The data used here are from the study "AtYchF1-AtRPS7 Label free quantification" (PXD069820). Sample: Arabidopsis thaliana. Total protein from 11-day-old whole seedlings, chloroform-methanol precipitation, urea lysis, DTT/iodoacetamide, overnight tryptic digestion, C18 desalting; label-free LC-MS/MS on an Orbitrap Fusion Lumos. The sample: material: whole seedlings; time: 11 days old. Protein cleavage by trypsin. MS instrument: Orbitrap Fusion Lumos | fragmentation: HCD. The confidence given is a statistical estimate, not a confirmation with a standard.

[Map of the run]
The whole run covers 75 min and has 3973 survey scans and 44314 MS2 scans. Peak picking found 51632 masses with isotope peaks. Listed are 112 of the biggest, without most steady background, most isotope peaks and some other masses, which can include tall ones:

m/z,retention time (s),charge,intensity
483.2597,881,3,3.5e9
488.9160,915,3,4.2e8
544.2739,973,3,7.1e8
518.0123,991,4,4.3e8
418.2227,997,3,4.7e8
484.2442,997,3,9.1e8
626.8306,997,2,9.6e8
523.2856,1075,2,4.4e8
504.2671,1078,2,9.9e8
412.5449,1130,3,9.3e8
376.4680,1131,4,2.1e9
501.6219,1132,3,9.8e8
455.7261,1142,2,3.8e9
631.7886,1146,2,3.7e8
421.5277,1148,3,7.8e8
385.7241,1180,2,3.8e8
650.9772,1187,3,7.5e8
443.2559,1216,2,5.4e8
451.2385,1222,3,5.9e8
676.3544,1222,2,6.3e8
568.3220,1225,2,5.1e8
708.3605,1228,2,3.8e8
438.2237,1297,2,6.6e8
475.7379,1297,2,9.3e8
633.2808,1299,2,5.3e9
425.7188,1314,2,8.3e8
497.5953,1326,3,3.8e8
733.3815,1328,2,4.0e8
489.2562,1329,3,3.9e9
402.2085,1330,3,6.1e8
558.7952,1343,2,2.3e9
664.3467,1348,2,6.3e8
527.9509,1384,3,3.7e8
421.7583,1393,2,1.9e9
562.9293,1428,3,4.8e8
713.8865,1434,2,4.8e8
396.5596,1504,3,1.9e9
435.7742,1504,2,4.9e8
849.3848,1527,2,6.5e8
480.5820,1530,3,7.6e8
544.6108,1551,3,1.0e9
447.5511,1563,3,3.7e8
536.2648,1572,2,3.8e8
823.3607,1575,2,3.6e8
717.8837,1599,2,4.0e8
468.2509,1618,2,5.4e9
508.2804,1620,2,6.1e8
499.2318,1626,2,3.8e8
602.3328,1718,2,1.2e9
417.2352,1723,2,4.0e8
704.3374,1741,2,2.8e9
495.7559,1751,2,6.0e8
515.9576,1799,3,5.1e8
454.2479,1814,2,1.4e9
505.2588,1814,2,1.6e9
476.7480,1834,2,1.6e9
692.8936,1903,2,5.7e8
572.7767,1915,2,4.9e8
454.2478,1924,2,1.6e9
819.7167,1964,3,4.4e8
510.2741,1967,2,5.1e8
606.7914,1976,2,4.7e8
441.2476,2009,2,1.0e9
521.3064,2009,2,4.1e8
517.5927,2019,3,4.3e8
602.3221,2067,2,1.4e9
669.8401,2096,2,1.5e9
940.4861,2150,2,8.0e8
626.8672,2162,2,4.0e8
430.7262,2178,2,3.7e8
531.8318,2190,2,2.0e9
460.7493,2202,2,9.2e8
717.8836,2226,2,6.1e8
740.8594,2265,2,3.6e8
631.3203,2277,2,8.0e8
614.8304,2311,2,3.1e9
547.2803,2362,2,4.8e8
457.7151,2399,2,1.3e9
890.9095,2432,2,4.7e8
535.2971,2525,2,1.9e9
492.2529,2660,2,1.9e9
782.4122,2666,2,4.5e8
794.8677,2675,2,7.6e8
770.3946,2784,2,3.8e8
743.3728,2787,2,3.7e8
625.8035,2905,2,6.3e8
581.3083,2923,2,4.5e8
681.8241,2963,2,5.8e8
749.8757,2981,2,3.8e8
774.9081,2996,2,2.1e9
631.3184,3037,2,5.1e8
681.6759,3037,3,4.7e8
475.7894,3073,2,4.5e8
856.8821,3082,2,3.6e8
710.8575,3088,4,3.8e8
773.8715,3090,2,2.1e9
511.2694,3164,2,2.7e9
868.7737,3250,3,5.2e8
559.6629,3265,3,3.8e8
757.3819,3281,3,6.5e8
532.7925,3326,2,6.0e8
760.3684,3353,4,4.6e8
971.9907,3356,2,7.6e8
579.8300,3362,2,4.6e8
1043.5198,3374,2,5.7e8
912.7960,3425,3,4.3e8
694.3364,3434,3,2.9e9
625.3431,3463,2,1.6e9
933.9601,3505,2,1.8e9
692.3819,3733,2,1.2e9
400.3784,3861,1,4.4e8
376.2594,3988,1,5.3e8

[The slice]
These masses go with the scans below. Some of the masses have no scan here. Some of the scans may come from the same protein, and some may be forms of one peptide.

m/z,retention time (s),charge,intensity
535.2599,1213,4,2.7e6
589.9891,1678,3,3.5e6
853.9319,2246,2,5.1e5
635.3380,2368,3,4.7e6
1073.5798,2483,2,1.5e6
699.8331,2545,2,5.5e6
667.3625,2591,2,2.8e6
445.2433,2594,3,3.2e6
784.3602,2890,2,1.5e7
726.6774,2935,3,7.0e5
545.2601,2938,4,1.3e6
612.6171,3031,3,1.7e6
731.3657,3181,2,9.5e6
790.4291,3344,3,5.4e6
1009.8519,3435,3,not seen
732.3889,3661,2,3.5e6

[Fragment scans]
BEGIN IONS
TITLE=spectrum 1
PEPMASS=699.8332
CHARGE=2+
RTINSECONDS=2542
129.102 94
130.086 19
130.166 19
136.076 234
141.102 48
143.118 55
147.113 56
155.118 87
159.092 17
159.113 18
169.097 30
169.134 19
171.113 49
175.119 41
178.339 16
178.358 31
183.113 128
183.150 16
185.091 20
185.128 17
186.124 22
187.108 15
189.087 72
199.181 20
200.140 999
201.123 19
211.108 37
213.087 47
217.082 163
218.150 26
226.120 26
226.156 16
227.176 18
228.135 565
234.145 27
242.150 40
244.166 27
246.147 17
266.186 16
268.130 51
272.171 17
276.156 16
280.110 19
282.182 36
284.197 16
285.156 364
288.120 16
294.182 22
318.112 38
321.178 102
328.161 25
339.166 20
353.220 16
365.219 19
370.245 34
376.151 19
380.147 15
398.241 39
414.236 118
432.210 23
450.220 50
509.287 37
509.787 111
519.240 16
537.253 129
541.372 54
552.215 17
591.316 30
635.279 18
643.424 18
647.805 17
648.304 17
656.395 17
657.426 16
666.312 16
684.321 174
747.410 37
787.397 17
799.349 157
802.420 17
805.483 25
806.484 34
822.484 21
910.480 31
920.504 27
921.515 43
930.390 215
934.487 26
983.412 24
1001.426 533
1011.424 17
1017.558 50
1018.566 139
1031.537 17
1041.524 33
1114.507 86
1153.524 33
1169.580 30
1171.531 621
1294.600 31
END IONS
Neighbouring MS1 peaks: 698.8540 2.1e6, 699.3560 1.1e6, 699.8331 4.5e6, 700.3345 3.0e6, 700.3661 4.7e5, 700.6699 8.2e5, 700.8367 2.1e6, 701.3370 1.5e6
Peaks accounted for: 147.113 y1 +K, 234.145 y2 +S, 321.178 y3 +S, 450.220 y4 +E, 537.253 y5 +S, 684.321 y6 +F, 799.349 y7 +D, 930.390 y8 +M, 1001.426 y9 +A, 1114.507 y10 +I, 1171.531 y11 +G, 228.135 b2 +NI, 285.156 b3 +G, 398.241 b4 +I, 129.102 y1-H2O, 130.086 y1-NH3, 432.210 y4-H2O, 519.240 y5-H2O, 666.312 y6-H2O, 983.412 y9-H2O, 1153.524 y11-H2O, 211.108 b2-NH3, 268.130 b3-NH3, 200.140 a2, 370.245 a4, 143.118 IG-CO internal, 171.113 IG internal, 185.128 IA internal, 242.150 GIA internal, 284.197 IGI internal, 318.112 AMD internal
Match: NIGIAMDFSESSK
How sure: very high
Source protein: hypothetical protein (AXX17_At3g48390, A0A384LEC5)
Probably co-isolated: SEYPDYTPLLAK (2+), giving 217.082 b2, 218.150 y2, 380.147 b3, 541.372 y5, 805.483 y7, 1017.558 y9

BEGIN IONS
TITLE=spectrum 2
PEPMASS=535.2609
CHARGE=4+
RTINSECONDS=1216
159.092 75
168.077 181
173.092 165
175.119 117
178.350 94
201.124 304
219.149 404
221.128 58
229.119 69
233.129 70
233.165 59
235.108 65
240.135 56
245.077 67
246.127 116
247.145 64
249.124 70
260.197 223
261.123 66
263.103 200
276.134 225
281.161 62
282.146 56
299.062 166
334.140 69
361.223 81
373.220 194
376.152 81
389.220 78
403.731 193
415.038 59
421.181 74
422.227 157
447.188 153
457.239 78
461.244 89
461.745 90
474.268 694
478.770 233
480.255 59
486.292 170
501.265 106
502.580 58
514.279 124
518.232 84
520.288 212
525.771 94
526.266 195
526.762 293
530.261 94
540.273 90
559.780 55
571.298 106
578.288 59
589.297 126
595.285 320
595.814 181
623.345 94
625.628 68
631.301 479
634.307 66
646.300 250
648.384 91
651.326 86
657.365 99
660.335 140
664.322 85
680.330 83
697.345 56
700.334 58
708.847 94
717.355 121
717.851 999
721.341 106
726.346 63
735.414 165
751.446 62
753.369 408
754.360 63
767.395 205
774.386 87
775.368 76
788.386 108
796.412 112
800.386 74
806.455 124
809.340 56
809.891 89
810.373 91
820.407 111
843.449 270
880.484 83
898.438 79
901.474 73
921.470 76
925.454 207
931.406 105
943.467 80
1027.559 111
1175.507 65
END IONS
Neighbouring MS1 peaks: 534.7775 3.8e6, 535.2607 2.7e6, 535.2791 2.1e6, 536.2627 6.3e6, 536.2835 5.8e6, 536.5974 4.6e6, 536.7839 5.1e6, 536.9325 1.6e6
Peaks accounted for: 421.181 y3 +NC[Carbamidomethyl]K, 646.300 y5 +PQ, 774.386 y6 +K, 559.780 y9^2 +C[Carbamidomethyl]AI, 809.891 y13^2, 631.301 y15^3 +C[Carbamidomethyl]L, 664.322 y16^3 +V, 247.145 b2 +FV, 634.307 b5 +C[Carbamidomethyl]LN, 219.149 a2
Match: FVC[Carbamidomethyl]LNKEEC[Carbamidomethyl]AIKPQNC[Carbamidomethyl]K
How sure: high
Source protein: hypothetical protein (At3g11800, A0A5S9XBU1)
Probably co-isolated: FDASKFPTR (2+), giving 175.119 y1, 263.103 b2, 334.140 b3, 373.220 y3, 520.288 y4, 648.384 y5, 735.414 y6, 806.455 y7

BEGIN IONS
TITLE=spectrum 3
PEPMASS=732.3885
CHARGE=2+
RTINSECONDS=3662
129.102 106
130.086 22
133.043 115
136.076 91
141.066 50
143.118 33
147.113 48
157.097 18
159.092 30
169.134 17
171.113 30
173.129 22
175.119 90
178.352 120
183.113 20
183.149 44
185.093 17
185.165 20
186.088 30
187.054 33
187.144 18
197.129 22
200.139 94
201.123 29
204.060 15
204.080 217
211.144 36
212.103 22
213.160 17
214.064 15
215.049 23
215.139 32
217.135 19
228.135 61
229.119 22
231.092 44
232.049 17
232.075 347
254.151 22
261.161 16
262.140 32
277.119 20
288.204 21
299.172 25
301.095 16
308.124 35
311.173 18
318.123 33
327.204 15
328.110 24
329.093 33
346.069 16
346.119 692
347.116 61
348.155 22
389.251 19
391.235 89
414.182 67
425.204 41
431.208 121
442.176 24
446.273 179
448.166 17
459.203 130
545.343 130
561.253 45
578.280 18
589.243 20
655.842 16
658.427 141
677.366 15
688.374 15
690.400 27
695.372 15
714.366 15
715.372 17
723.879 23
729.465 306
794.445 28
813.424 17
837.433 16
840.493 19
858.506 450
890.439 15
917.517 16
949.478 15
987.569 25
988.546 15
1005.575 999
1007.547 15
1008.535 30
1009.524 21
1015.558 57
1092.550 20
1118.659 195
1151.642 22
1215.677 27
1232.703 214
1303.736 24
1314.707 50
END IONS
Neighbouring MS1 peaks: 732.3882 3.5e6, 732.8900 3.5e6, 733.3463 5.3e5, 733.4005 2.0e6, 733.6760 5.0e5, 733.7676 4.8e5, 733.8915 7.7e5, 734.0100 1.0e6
Peaks accounted for: 175.119 y1 +R, 288.204 y2 +L, 389.251 y3 +T, 446.273 y4 +G, 545.343 y5 +V, 658.427 y6 +L, 729.465 y7 +A, 858.506 y8 +E, 1005.575 y9 +F, 1118.659 y10 +I, 1232.703 y11 +N, 1303.736 y12 +A, 232.075 b2 +C[Carbamidomethyl]A, 346.119 b3 +N, 459.203 b4 +I, 840.493 y8-H2O, 987.569 y9-H2O, 988.546 y9-NH3, 1215.677 y11-NH3, 214.064 b2-H2O, 328.110 b3-H2O, 329.093 b3-NH3, 442.176 b4-NH3, 589.243 b5-NH3, 133.043 a1, 204.080 a2, 318.123 a3, 431.208 a4, 723.879 precursor-NH3^2, 129.102 VG-CO internal, 157.097 VG internal, 185.165 LV-CO internal, 186.088 AN internal, 187.144 TL-CO internal, 197.129 TL-H2O internal, 200.139 NI-CO internal, 213.160 LV internal, 215.139 TL internal, 228.135 NI internal, 261.161 IF internal, 277.119 FE internal, 299.172 ANI internal, 348.155 FEA internal
Match: C[Carbamidomethyl]ANIFEALVGTLR
How sure: very high
Source protein: Costars family protein At4g33640 (At4g33640, Q8LBN7)

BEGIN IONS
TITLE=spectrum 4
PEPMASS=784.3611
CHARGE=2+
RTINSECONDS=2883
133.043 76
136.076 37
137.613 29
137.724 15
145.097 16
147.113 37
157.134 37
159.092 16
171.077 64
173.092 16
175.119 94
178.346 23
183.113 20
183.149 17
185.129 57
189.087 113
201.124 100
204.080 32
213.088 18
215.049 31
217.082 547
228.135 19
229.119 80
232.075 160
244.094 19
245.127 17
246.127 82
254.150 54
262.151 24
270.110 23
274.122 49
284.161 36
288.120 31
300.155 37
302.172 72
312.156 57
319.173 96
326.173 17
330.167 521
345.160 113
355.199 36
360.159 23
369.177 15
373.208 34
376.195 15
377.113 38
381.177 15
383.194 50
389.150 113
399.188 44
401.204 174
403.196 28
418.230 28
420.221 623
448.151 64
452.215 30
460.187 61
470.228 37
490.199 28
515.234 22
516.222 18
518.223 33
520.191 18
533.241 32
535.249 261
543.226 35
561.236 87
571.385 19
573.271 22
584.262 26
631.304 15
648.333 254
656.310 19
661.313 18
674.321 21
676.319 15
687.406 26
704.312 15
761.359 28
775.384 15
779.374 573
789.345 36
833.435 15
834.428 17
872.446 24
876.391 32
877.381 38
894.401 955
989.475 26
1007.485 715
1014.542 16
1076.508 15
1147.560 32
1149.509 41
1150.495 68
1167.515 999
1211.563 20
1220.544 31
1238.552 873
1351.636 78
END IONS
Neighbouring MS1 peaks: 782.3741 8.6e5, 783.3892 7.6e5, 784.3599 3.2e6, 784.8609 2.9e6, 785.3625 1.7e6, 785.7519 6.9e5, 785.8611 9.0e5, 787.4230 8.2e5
Peaks accounted for: 175.119 y1 +R, 262.151 y2 +S, 319.173 y3 +G, 420.221 y4 +T, 535.249 y5 +D, 648.333 y6 +L, 779.374 y7 +M, 894.401 y8 +D, 1007.485 y9 +L, 1167.515 y10 +C[Carbamidomethyl], 584.262 y10^2, 1238.552 y11 +A, 1351.636 y12 +I, 676.319 y12^2, 217.082 b2 +TD, 330.167 b3 +I, 401.204 b4 +A, 561.236 b5 +C[Carbamidomethyl], 674.321 b6 +L, 789.345 b7 +D, 245.127 y2-NH3, 403.196 y4-NH3, 518.223 y5-NH3, 631.304 y6-NH3, 761.359 y7-H2O, 876.391 y8-H2O, 877.381 y8-NH3, 989.475 y9-H2O, 1149.509 y10-H2O, 1150.495 y10-NH3, 1220.544 y11-H2O, 312.156 b3-H2O, 383.194 b4-H2O, 543.226 b5-H2O, 656.310 b6-H2O, 189.087 a2, 302.172 a3, 373.208 a4, 533.241 a5, 157.134 IA-CO internal, 185.129 IA internal, 201.124 DI-CO internal, 204.080 AC[Carbamidomethyl]-CO internal, 229.119 DI internal, 232.075 AC[Carbamidomethyl] internal, 246.127 C[Carbamidomethyl]L-CO internal, 274.122 C[Carbamidomethyl]L internal, 300.155 DIA internal, 345.160 IAC[Carbamidomethyl] internal, 360.159 LDM internal, 389.150 C[Carbamidomethyl]LD internal, 460.187 DIAC[Carbamidomethyl] internal, 520.191 C[Carbamidomethyl]LDM internal, 133.043 imm. C(cam)
Match: TDIAC[Carbamidomethyl]LDMLDTGSR
How sure: very high
Source protein: hypothetical protein (AXX17_At3g48390, A0A384LEC5)

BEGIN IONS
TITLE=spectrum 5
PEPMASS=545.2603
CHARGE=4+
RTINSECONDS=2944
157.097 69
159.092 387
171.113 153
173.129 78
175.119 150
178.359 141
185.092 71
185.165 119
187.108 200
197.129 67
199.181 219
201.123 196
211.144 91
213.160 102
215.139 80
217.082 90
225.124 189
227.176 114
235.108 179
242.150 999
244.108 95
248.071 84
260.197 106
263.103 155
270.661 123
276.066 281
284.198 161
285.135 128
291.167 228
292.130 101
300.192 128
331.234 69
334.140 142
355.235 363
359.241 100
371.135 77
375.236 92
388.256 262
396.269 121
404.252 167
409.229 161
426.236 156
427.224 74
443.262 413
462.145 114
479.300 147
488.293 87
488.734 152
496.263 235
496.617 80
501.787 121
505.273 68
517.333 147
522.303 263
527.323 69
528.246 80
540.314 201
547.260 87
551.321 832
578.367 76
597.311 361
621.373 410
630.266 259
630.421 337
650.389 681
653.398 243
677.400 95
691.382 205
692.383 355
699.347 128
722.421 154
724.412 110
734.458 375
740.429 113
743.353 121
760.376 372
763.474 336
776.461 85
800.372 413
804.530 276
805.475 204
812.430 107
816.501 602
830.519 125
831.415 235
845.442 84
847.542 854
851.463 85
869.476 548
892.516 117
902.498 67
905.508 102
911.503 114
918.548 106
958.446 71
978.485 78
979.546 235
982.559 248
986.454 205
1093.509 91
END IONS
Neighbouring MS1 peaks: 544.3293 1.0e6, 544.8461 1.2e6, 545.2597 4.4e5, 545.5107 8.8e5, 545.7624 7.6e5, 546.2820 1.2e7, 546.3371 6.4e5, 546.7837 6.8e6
Peaks accounted for: 175.119 y1 +R, 409.229 y3 +PH, 496.263 y4 +S, 597.311 y5 +T, 760.376 y6 +Y, 831.415 y7 +A, 978.485 y8 +F, 1093.509 y9 +D, 547.260 y9^2, 630.266 b5, 743.353 b6 +L, 800.372 b7 +G, 986.454 b8 +W, 159.092 imm. W
Match: WRGDDLGWVDFAYTSPHR
How sure: very high
Source protein: Protein STRICTOSIDINE SYNTHASE-LIKE 9 (SSL9, Q9M1J6)
Probably co-isolated: KTNVPLSELVYGALK (3+), giving 260.197 y2, 331.234 y3, 388.256 y4, 443.262 b4, 540.314 b5, 551.321 y5, 650.389 y6, 653.398 b6, 740.429 b7, 763.474 y7, 869.476 b8, 892.516 y8, 979.546 y9, 982.559 b9

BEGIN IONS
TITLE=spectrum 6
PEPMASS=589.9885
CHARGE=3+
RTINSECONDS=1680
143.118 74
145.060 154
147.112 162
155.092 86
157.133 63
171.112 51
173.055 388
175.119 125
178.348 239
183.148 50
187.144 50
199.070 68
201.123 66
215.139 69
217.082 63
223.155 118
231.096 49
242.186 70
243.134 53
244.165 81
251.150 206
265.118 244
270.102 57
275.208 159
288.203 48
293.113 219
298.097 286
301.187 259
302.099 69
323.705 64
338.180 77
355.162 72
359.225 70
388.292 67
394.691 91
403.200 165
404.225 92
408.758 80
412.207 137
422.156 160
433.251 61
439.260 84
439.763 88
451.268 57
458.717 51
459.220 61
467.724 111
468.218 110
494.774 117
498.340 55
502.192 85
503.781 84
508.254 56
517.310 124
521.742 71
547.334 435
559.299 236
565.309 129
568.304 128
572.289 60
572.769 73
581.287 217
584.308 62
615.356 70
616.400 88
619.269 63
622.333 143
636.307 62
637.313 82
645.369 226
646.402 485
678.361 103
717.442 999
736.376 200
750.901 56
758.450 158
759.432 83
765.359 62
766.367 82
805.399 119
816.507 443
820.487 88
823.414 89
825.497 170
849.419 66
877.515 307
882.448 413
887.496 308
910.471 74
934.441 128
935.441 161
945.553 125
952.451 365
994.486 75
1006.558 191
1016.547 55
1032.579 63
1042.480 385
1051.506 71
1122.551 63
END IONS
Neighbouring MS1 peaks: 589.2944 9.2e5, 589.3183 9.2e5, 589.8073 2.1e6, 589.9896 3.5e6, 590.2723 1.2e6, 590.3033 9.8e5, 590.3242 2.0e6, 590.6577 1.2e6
Peaks accounted for: 147.112 y1 +K, 244.165 y2 +P, 547.334 y4 +FR, 646.402 y5 +V, 323.705 y5^2, 717.442 y6 +A, 359.225 y6^2, 816.507 y7 +V, 408.758 y7^2, 945.553 y8 +E, 1032.579 y9 +S, 251.150 b2 +HL, 338.180 b3 +S, 451.268 b4 +L, 565.309 b5 +N, 622.333 b6 +G, 736.376 b7 +N, 823.414 b8 +S, 412.207 b8^2, 952.451 b9 +E, 1051.506 b10 +V, 1122.551 b11 +A, 750.901 y14-NH3^2, 433.251 b4-H2O, 805.399 b8-H2O, 403.200 b8-H2O^2, 934.441 b9-H2O, 467.724 b9-H2O^2, 468.218 b9-NH3^2, 223.155 a2, 584.308 precursor-NH3^3
Match: HLSLNGNSEVAVFRPK
How sure: very high
Source protein: hypothetical protein (At3g11800, A0A5S9XBU1)
Probably co-isolated: YEELQITAGR (2+), giving 175.119 y1, 293.113 b2, 404.225 y4, 422.156 b3, 517.310 y5, 645.369 y6, 758.450 y7, 887.496 y8

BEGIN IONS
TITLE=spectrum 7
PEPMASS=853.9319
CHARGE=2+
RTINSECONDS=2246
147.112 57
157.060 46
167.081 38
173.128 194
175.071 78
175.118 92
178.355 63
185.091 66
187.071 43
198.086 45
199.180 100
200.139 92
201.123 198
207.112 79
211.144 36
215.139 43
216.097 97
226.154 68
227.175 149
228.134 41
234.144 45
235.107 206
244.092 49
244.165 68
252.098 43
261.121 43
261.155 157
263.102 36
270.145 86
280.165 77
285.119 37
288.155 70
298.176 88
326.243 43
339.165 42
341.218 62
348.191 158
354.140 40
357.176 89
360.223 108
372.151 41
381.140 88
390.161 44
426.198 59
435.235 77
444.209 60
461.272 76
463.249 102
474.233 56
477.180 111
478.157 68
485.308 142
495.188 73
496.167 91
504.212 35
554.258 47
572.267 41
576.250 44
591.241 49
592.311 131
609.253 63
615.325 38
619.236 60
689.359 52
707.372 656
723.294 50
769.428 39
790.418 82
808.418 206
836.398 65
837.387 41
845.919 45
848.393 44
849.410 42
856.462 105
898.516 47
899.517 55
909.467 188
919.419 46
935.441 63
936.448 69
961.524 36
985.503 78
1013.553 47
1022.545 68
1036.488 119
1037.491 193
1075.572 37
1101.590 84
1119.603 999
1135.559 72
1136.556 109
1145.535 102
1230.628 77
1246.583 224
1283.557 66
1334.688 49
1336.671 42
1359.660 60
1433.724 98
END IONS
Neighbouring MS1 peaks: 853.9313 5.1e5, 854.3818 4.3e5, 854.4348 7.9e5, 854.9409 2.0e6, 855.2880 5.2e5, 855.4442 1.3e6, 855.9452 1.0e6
Peaks accounted for: 175.118 y1 +R, 769.428 y7, 856.462 y8 +S, 985.503 y9 +E, 1145.535 y10 +C[Carbamidomethyl], 1246.583 y11 +T, 1359.660 y12 +I, 235.107 b2 +SF, 348.191 b3 +L, 461.272 b4 +I, 207.112 a2
Match: SFLITC[Carbamidomethyl]ESGTSLVHR
How sure: high
Source protein: Protein STRICTOSIDINE SYNTHASE-LIKE 9 (SSL9, Q9M1J6)

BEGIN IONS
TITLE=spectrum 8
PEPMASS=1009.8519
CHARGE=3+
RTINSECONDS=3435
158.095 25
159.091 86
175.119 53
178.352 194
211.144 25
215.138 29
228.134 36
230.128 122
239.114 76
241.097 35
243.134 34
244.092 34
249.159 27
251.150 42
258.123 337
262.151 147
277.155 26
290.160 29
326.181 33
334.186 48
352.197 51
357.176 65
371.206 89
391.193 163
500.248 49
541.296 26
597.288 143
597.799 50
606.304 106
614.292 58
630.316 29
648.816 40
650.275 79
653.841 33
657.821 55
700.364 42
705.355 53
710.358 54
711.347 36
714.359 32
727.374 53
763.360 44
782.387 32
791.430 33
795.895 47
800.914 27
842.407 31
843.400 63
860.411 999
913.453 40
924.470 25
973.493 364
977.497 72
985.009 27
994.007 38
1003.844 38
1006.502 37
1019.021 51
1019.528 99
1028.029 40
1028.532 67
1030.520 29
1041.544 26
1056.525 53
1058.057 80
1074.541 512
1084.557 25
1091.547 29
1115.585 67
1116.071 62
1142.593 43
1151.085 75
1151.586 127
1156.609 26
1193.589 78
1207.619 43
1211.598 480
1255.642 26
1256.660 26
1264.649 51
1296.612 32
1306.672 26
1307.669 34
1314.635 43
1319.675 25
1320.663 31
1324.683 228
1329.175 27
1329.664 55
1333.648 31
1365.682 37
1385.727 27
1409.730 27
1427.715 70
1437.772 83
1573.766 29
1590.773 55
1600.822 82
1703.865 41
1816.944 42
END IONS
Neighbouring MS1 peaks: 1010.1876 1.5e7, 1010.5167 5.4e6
Peaks accounted for: 175.119 y1 +R, 262.151 y2 +S, 391.193 y3 +E, 650.275 y6 +SGD, 763.360 y7 +L, 860.411 y8 +P, 973.493 y9 +L, 1074.541 y10 +T, 1211.598 y11 +H, 606.304 y11^2, 1324.683 y12 +I, 1437.772 y13 +I, 1600.822 y14 +Y, 800.914 y14^2, 994.007 y18^2, 1058.057 y19^2 +K, 1115.585 y20^2 +D, 1151.085 y21^2 +A, 1207.619 y22^2 +L, 1264.649 y23^2 +N, 1329.175 y24^2 +E, 1385.727 y25^2 +I, 258.123 b2 +WA, 371.206 b3 +I, 500.248 b4 +E, 614.292 b5 +N, 727.374 b6 +L, 913.453 b8 +AD, 1041.544 b9 +K, 1314.635 b12 +GDT, 657.821 b12^2, 1427.715 b13 +I, 714.359 b13^2, 1590.773 b14 +Y, 795.895 b14^2, 1703.865 b15 +I, 1816.944 b16 +I, 977.497 b17^2 +H, 1028.029 b18^2 +T, 1084.557 b19^2 +L, 158.095 y1-NH3, 842.407 y8-H2O, 1056.525 y10-H2O, 1193.589 y11-H2O, 597.799 y11-NH3^2, 1306.672 y12-H2O, 1307.669 y12-NH3, 653.841 y12-H2O^2, 985.009 y18-H2O^2, 1255.642 y23-H2O^2, 1320.663 y24-NH3^2, 710.358 b6-NH3, 1296.612 b12-H2O, 648.816 b12-H2O^2, 705.355 b13-H2O^2, 1573.766 b14-NH3, 1019.021 b18-H2O^2, 1019.528 b18-NH3^2, 230.128 a2, 1003.844 precursor-H2O^3, 211.144 LP internal, 215.138 TI internal, 228.134 NL internal, 239.114 HT internal, 243.134 IE internal, 244.092 EN internal, 249.159 IY-CO internal, 251.150 IH internal, 277.155 IY internal, 334.186 IHT-H2O internal, 352.197 IHT internal, 357.176 IEN internal, 159.091 imm. W, 1028.532 b18^2 iso1, 1151.586 y21^2 iso1
Match: WAIENLADKGDTIYIIHTLPLSGDESR
How sure: very high
Source protein: hypothetical protein (AXX17_At3g48390, A0A384LEC5)

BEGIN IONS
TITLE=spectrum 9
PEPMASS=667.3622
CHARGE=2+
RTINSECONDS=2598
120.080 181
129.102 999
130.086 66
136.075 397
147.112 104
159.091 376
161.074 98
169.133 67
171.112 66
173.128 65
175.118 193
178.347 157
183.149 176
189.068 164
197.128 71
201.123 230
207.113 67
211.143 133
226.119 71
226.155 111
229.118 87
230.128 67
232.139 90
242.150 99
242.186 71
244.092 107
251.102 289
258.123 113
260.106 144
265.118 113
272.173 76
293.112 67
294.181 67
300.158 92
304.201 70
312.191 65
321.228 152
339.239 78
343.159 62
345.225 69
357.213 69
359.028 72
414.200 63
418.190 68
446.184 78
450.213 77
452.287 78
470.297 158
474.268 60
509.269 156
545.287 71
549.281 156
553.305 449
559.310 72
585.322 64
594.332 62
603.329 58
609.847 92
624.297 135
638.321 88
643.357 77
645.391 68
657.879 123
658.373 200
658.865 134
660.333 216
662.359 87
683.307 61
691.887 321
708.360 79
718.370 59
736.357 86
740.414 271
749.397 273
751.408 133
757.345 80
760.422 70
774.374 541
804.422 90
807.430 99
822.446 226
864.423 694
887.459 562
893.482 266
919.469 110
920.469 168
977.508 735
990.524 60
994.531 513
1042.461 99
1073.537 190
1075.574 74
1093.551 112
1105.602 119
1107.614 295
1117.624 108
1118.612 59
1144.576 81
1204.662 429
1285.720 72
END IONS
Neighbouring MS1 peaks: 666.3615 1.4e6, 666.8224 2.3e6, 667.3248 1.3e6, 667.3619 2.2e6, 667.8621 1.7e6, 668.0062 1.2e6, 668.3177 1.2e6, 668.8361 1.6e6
Peaks accounted for: 175.118 y1 +R, 450.213 y4 +MGS, 549.281 y5 +V, 662.359 y6 +I, 749.397 y7 +S, 864.423 y8 +D, 977.508 y9 +L, 1105.602 y10 +K, 553.305 y10^2, 609.847 y11^2 +L, 229.118 b2 +DL, 357.213 b3 +K, 470.297 b4 +L, 585.322 b5 +D, 452.287 b4-H2O, 201.123 a2
Match: DLKLDSIVMGSR
How sure: very high
Source protein: hypothetical protein (AXX17_At3g48390, A0A384LEC5)
Probably co-isolated: GMAWLNGEEIGR (2+), giving 189.068 b2, 232.139 y2, 260.106 b3, 345.225 y3, 446.184 b4, 474.268 y4, 660.333 y6, 774.374 y7, 887.459 y8, 1073.537 y9, 1144.576 y10

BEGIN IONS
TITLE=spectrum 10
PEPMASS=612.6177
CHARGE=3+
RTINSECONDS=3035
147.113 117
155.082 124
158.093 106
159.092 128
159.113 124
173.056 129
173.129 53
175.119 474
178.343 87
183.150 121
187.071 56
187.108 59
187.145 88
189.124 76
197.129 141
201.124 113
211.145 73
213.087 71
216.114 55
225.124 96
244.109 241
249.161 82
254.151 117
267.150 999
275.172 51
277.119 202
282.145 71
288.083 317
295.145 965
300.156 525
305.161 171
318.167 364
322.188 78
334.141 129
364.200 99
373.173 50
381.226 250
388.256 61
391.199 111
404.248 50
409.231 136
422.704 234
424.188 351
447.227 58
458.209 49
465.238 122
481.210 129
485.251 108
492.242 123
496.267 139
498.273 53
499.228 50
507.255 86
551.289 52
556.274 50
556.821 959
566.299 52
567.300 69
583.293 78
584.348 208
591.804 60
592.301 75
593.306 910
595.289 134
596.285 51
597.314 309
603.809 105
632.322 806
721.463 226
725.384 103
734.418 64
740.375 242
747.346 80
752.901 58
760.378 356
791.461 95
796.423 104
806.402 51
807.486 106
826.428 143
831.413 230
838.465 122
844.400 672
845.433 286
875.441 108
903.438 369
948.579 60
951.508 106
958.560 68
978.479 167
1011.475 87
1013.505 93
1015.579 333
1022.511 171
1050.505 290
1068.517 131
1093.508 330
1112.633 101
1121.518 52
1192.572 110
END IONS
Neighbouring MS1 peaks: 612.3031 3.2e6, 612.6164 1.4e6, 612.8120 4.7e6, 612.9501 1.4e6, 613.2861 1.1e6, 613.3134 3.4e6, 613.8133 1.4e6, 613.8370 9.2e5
Relative to scan 5, this peptide measures about 342.18 Da lighter. Shared peaks include scan 5's y1, y3, y4, y5, y6, y7, y8 and y9. Moved by the same mass: scan 5's b5 to 288.083 (b3 here).
Peaks accounted for: 175.119 y1 +R, 409.231 y3 +PH, 496.267 y4 +S, 597.314 y5 +T, 760.378 y6 +Y, 831.413 y7 +A, 978.479 y8 +F, 1093.508 y9 +D, 1192.572 y10 +V, 173.056 b2 +GD, 288.083 b3 +D, 158.093 y1-NH3, 159.092 imm. W
Match: GDDLGWVDFAYTSPHR
How sure: very high
Source protein: Protein STRICTOSIDINE SYNTHASE-LIKE 9 (SSL9, Q9M1J6)

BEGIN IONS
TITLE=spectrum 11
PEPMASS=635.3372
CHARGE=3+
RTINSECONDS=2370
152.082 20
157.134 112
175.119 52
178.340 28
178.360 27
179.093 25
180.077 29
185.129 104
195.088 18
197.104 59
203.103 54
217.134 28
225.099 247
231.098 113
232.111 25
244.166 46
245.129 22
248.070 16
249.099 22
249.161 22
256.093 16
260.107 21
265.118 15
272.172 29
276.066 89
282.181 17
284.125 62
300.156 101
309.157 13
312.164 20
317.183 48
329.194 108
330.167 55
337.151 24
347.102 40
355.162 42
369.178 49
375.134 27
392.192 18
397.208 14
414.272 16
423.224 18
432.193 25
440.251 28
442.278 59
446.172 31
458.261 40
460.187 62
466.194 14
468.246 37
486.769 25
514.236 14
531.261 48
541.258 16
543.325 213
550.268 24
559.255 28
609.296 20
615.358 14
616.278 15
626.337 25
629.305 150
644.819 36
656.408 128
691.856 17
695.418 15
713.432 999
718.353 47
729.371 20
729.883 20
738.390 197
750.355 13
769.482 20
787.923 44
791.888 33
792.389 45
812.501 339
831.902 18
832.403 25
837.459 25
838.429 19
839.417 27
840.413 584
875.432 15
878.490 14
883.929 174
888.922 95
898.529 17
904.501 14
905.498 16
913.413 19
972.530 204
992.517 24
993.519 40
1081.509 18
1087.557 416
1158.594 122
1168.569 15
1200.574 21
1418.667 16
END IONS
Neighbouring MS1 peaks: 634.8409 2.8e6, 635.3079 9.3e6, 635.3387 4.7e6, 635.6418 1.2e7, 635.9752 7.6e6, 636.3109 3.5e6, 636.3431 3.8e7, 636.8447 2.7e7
Peaks accounted for: 423.224 y3 +FEK, 738.390 y13^2, 787.923 y14^2 +V, 837.459 y15^2 +V, 231.098 b2 +TE, 330.167 b3 +V, 203.103 a2
Match: TEVVPTC[Carbamidomethyl]GRPLGLTFEK
How sure: high
Source protein: Protein STRICTOSIDINE SYNTHASE-LIKE 9 (SSL9, Q9M1J6)

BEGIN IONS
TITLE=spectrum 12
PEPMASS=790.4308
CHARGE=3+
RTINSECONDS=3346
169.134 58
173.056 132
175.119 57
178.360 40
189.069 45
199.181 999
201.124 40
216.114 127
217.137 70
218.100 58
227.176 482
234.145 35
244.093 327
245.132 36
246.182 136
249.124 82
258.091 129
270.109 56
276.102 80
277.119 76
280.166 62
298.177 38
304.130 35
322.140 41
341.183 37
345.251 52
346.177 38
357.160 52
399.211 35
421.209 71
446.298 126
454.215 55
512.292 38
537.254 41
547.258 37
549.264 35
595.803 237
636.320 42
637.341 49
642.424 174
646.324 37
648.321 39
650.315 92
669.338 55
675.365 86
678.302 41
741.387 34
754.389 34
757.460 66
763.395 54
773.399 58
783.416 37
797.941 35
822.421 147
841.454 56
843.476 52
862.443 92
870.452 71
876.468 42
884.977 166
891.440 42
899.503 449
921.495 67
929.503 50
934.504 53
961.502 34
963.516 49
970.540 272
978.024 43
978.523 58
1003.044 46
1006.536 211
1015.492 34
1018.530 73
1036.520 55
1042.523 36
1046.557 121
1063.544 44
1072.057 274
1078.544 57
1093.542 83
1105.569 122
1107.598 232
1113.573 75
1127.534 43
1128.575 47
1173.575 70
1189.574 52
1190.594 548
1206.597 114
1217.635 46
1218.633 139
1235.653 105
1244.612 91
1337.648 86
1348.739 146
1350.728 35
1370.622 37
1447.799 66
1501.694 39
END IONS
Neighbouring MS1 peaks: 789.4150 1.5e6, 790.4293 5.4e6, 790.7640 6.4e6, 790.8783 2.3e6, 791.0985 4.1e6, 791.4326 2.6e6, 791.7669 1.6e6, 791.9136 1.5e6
Peaks accounted for: 246.182 y2 +VK, 345.251 y3 +V, 446.298 y4 +T, 642.424 y6 +PV, 899.503 y8 +PC[Carbamidomethyl], 970.540 y9 +A, 1107.598 y10 +H, 1235.653 y11 +Q, 1348.739 y12 +I, 1447.799 y13 +V, 797.941 y14^2 +F, 841.454 y15^2 +S, 884.977 y16^2 +S, 934.504 y17^2 +V, 978.024 y18^2 +S, 1006.536 y19^2 +G, 1072.057 y20^2 +M, 227.176 b2 +II, 1217.635 y11-H2O, 1218.633 y11-NH3, 876.468 y16-NH3^2, 1063.544 y20-NH3^2, 199.181 a2, 189.069 MG internal, 201.124 VT internal, 217.137 IM-CO internal, 245.132 IM internal, 258.091 PC[Carbamidomethyl] internal, 276.102 MGS internal, 280.166 PVT-H2O internal, 298.177 PVT internal, 304.130 SSF-H2O internal, 322.140 SSF internal, 357.160 C[Carbamidomethyl]PV internal, 421.209 VSSF internal, 454.215 PC[Carbamidomethyl]PV internal, 978.523 y18^2 iso1
Match: IIMGSVSSFVIQHAPC[Carbamidomethyl]PVTVVK
How sure: very high
Source protein: hypothetical protein (AXX17_At3g48390, A0A384LEC5)

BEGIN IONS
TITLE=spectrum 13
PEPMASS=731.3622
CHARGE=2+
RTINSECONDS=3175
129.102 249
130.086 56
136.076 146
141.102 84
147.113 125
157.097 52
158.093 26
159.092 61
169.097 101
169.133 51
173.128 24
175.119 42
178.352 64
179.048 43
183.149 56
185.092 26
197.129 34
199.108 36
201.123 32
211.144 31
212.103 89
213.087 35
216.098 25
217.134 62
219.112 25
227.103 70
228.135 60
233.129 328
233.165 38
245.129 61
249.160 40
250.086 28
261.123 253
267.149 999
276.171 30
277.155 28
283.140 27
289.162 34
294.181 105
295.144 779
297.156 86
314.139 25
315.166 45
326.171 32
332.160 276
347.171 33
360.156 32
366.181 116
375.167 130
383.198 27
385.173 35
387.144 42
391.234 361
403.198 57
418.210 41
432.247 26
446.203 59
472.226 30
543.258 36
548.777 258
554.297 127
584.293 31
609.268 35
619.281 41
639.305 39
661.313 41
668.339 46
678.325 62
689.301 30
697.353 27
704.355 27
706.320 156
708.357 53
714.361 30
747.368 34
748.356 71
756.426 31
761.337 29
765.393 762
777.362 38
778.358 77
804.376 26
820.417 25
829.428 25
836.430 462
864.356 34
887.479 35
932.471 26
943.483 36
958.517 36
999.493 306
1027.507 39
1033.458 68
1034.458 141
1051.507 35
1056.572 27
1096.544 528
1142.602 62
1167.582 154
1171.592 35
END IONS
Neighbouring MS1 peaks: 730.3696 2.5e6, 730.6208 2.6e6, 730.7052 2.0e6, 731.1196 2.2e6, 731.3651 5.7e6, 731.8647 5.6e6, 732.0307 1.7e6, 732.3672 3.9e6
Peaks accounted for: 147.113 y1 +K, 294.181 y2 +F, 391.234 y3 +P, 554.297 y4 +Y, 668.339 y5 +N, 765.393 y6 +P, 383.198 y6^2, 836.430 y7 +A, 999.493 y8 +Y, 1096.544 y9 +P, 548.777 y9^2, 1167.582 y10 +A, 584.293 y10^2, 295.144 b2 +FF, 366.181 b3 +A, 129.102 y1-H2O, 130.086 y1-NH3, 276.171 y2-H2O, 277.155 y2-NH3, 267.149 a2, 141.102 AP-CO internal, 169.097 AP internal, 212.103 PN internal, 217.134 PF-CO internal, 219.112 FA internal, 233.129 PY-CO internal, 245.129 PF internal, 261.123 PY internal, 283.140 APN internal, 332.160 APY internal, 375.167 PNY internal, 403.198 APYA internal, 446.203 YAPN internal, 543.258 PYAPN internal, 706.320 PYAPNY internal, 136.076 imm. Y
Match: FFAPYAPNYPFK
How sure: very high
Source protein: UspA domain-containing protein (C24_LOCUS11137, A0A5S9X7V0)

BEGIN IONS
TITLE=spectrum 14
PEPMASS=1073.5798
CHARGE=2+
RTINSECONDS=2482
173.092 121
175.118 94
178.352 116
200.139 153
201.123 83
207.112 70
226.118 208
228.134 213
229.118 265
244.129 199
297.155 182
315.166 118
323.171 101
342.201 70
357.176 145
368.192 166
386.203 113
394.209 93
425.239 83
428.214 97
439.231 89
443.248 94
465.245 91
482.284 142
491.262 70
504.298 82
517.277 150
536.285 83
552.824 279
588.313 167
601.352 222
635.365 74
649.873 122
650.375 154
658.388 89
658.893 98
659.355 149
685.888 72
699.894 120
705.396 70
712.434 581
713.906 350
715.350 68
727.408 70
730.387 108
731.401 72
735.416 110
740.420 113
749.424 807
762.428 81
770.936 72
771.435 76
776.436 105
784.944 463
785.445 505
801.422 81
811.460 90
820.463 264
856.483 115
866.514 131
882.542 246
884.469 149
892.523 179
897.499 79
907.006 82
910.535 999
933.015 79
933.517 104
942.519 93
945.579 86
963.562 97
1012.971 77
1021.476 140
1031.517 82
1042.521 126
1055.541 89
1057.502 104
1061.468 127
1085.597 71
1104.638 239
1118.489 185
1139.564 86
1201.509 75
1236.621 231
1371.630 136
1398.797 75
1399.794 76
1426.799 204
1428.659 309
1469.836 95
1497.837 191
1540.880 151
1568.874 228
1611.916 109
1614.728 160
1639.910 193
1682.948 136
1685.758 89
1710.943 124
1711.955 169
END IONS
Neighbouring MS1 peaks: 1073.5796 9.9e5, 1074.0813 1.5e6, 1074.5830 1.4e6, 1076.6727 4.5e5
Peaks accounted for: 1042.521 y12, 1139.564 y13 +P, 1236.621 y14 +P, 229.118 b2 +VE, 342.201 b3 +I, 443.248 b4 +T, 712.434 b6 +LR, 910.535 b8 +PT, 1104.638 b10 +PP, 601.352 b11^2 +P, 649.873 b12^2 +P, 1426.799 b13 +Q, 713.906 b13^2, 1497.837 b14 +A, 749.424 b14^2, 1568.874 b15 +A, 784.944 b15^2, 1639.910 b16 +A, 820.463 b16^2, 1710.943 b17 +A, 425.239 b4-H2O, 892.523 b8-H2O, 705.396 b13-NH3^2, 740.420 b14-H2O^2, 776.436 b15-NH3^2, 811.460 b16-H2O^2, 897.499 b18-H2O^2, 933.015 b19-H2O^2, 933.517 b19-NH3^2, 201.123 a2, 882.542 a8, 1469.836 a14, 1540.880 a15, 1611.916 a16, 1682.948 a17, 173.092 AT internal, 226.118 PQ internal, 244.129 AAT internal, 297.155 PQA internal, 315.166 AAAT internal, 323.171 PPQ internal, 368.192 PQAA internal, 394.209 PPQA internal, 439.231 PQAAA internal, 465.245 PPQAA internal, 491.262 PPPQA internal, 517.277 PPPPQ internal, 536.285 PPQAAA internal, 588.313 PPPPQA internal, 650.375 b12^2 iso1, 785.445 b15^2 iso1, 1711.955 b17 iso1
Match: VEITLRPTPPPPQAAAATAASS
How sure: very high
Source protein: Costars family protein At4g33640 (At4g33640, Q8LBN7)

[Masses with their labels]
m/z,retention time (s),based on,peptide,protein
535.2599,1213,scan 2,FVC[Carbamidomethyl]LNKEEC[Carbamidomethyl]AIKPQNC[Carbamidomethyl]K,hypothetical protein (A0A5S9XBU1)
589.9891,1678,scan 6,HLSLNGNSEVAVFRPK,hypothetical protein (A0A5S9XBU1)
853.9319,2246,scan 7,SFLITC[Carbamidomethyl]ESGTSLVHR,SSL9
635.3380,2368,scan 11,TEVVPTC[Carbamidomethyl]GRPLGLTFEK,SSL9
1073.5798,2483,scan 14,VEITLRPTPPPPQAAAATAASS,At4g33640
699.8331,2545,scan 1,NIGIAMDFSESSK,hypothetical protein (A0A384LEC5)
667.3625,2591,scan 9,DLKLDSIVMGSR,hypothetical protein (A0A384LEC5)
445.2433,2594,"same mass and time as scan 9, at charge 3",DLKLDSIVMGSR,hypothetical protein (A0A384LEC5)
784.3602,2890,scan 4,TDIAC[Carbamidomethyl]LDMLDTGSR,hypothetical protein (A0A384LEC5)
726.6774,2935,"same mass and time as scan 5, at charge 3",WRGDDLGWVDFAYTSPHR,SSL9
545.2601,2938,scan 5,WRGDDLGWVDFAYTSPHR,SSL9
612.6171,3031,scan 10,GDDLGWVDFAYTSPHR,SSL9
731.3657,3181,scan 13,FFAPYAPNYPFK,UspA domain-containing protein (A0A5S9X7V0)
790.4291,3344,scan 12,IIMGSVSSFVIQHAPC[Carbamidomethyl]PVTVVK,hypothetical protein (A0A384LEC5)
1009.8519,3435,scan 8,WAIENLADKGDTIYIIHTLPLSGDESR,hypothetical protein (A0A384LEC5)
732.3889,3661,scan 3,C[Carbamidomethyl]ANIFEALVGTLR,At4g33640

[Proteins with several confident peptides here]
- Scans 1, 4, 8, 9 and 12: 5 peptides of hypothetical protein (AXX17_At3g48390, A0A384LEC5). These scans cover residues 6-18, 23-49, 79-92, 117-128 and 136-157 of its 160 residues.
- Scans 2 and 6: 2 peptides of hypothetical protein (At3g11800, A0A5S9XBU1). These scans cover residues 73-88 and 171-187 of its 246 residues.
- Scans 3 and 14: 2 peptides of Costars family protein At4g33640 (At4g33640, Q8LBN7). These scans cover residues 39-51 and 74-95 of its 95 residues.
- Scans 5, 7, 10 and 11: 4 peptides of Protein STRICTOSIDINE SYNTHASE-LIKE 9 (SSL9, Q9M1J6). These scans cover residues 78-95, 101-117 and 225-239 of its 370 residues.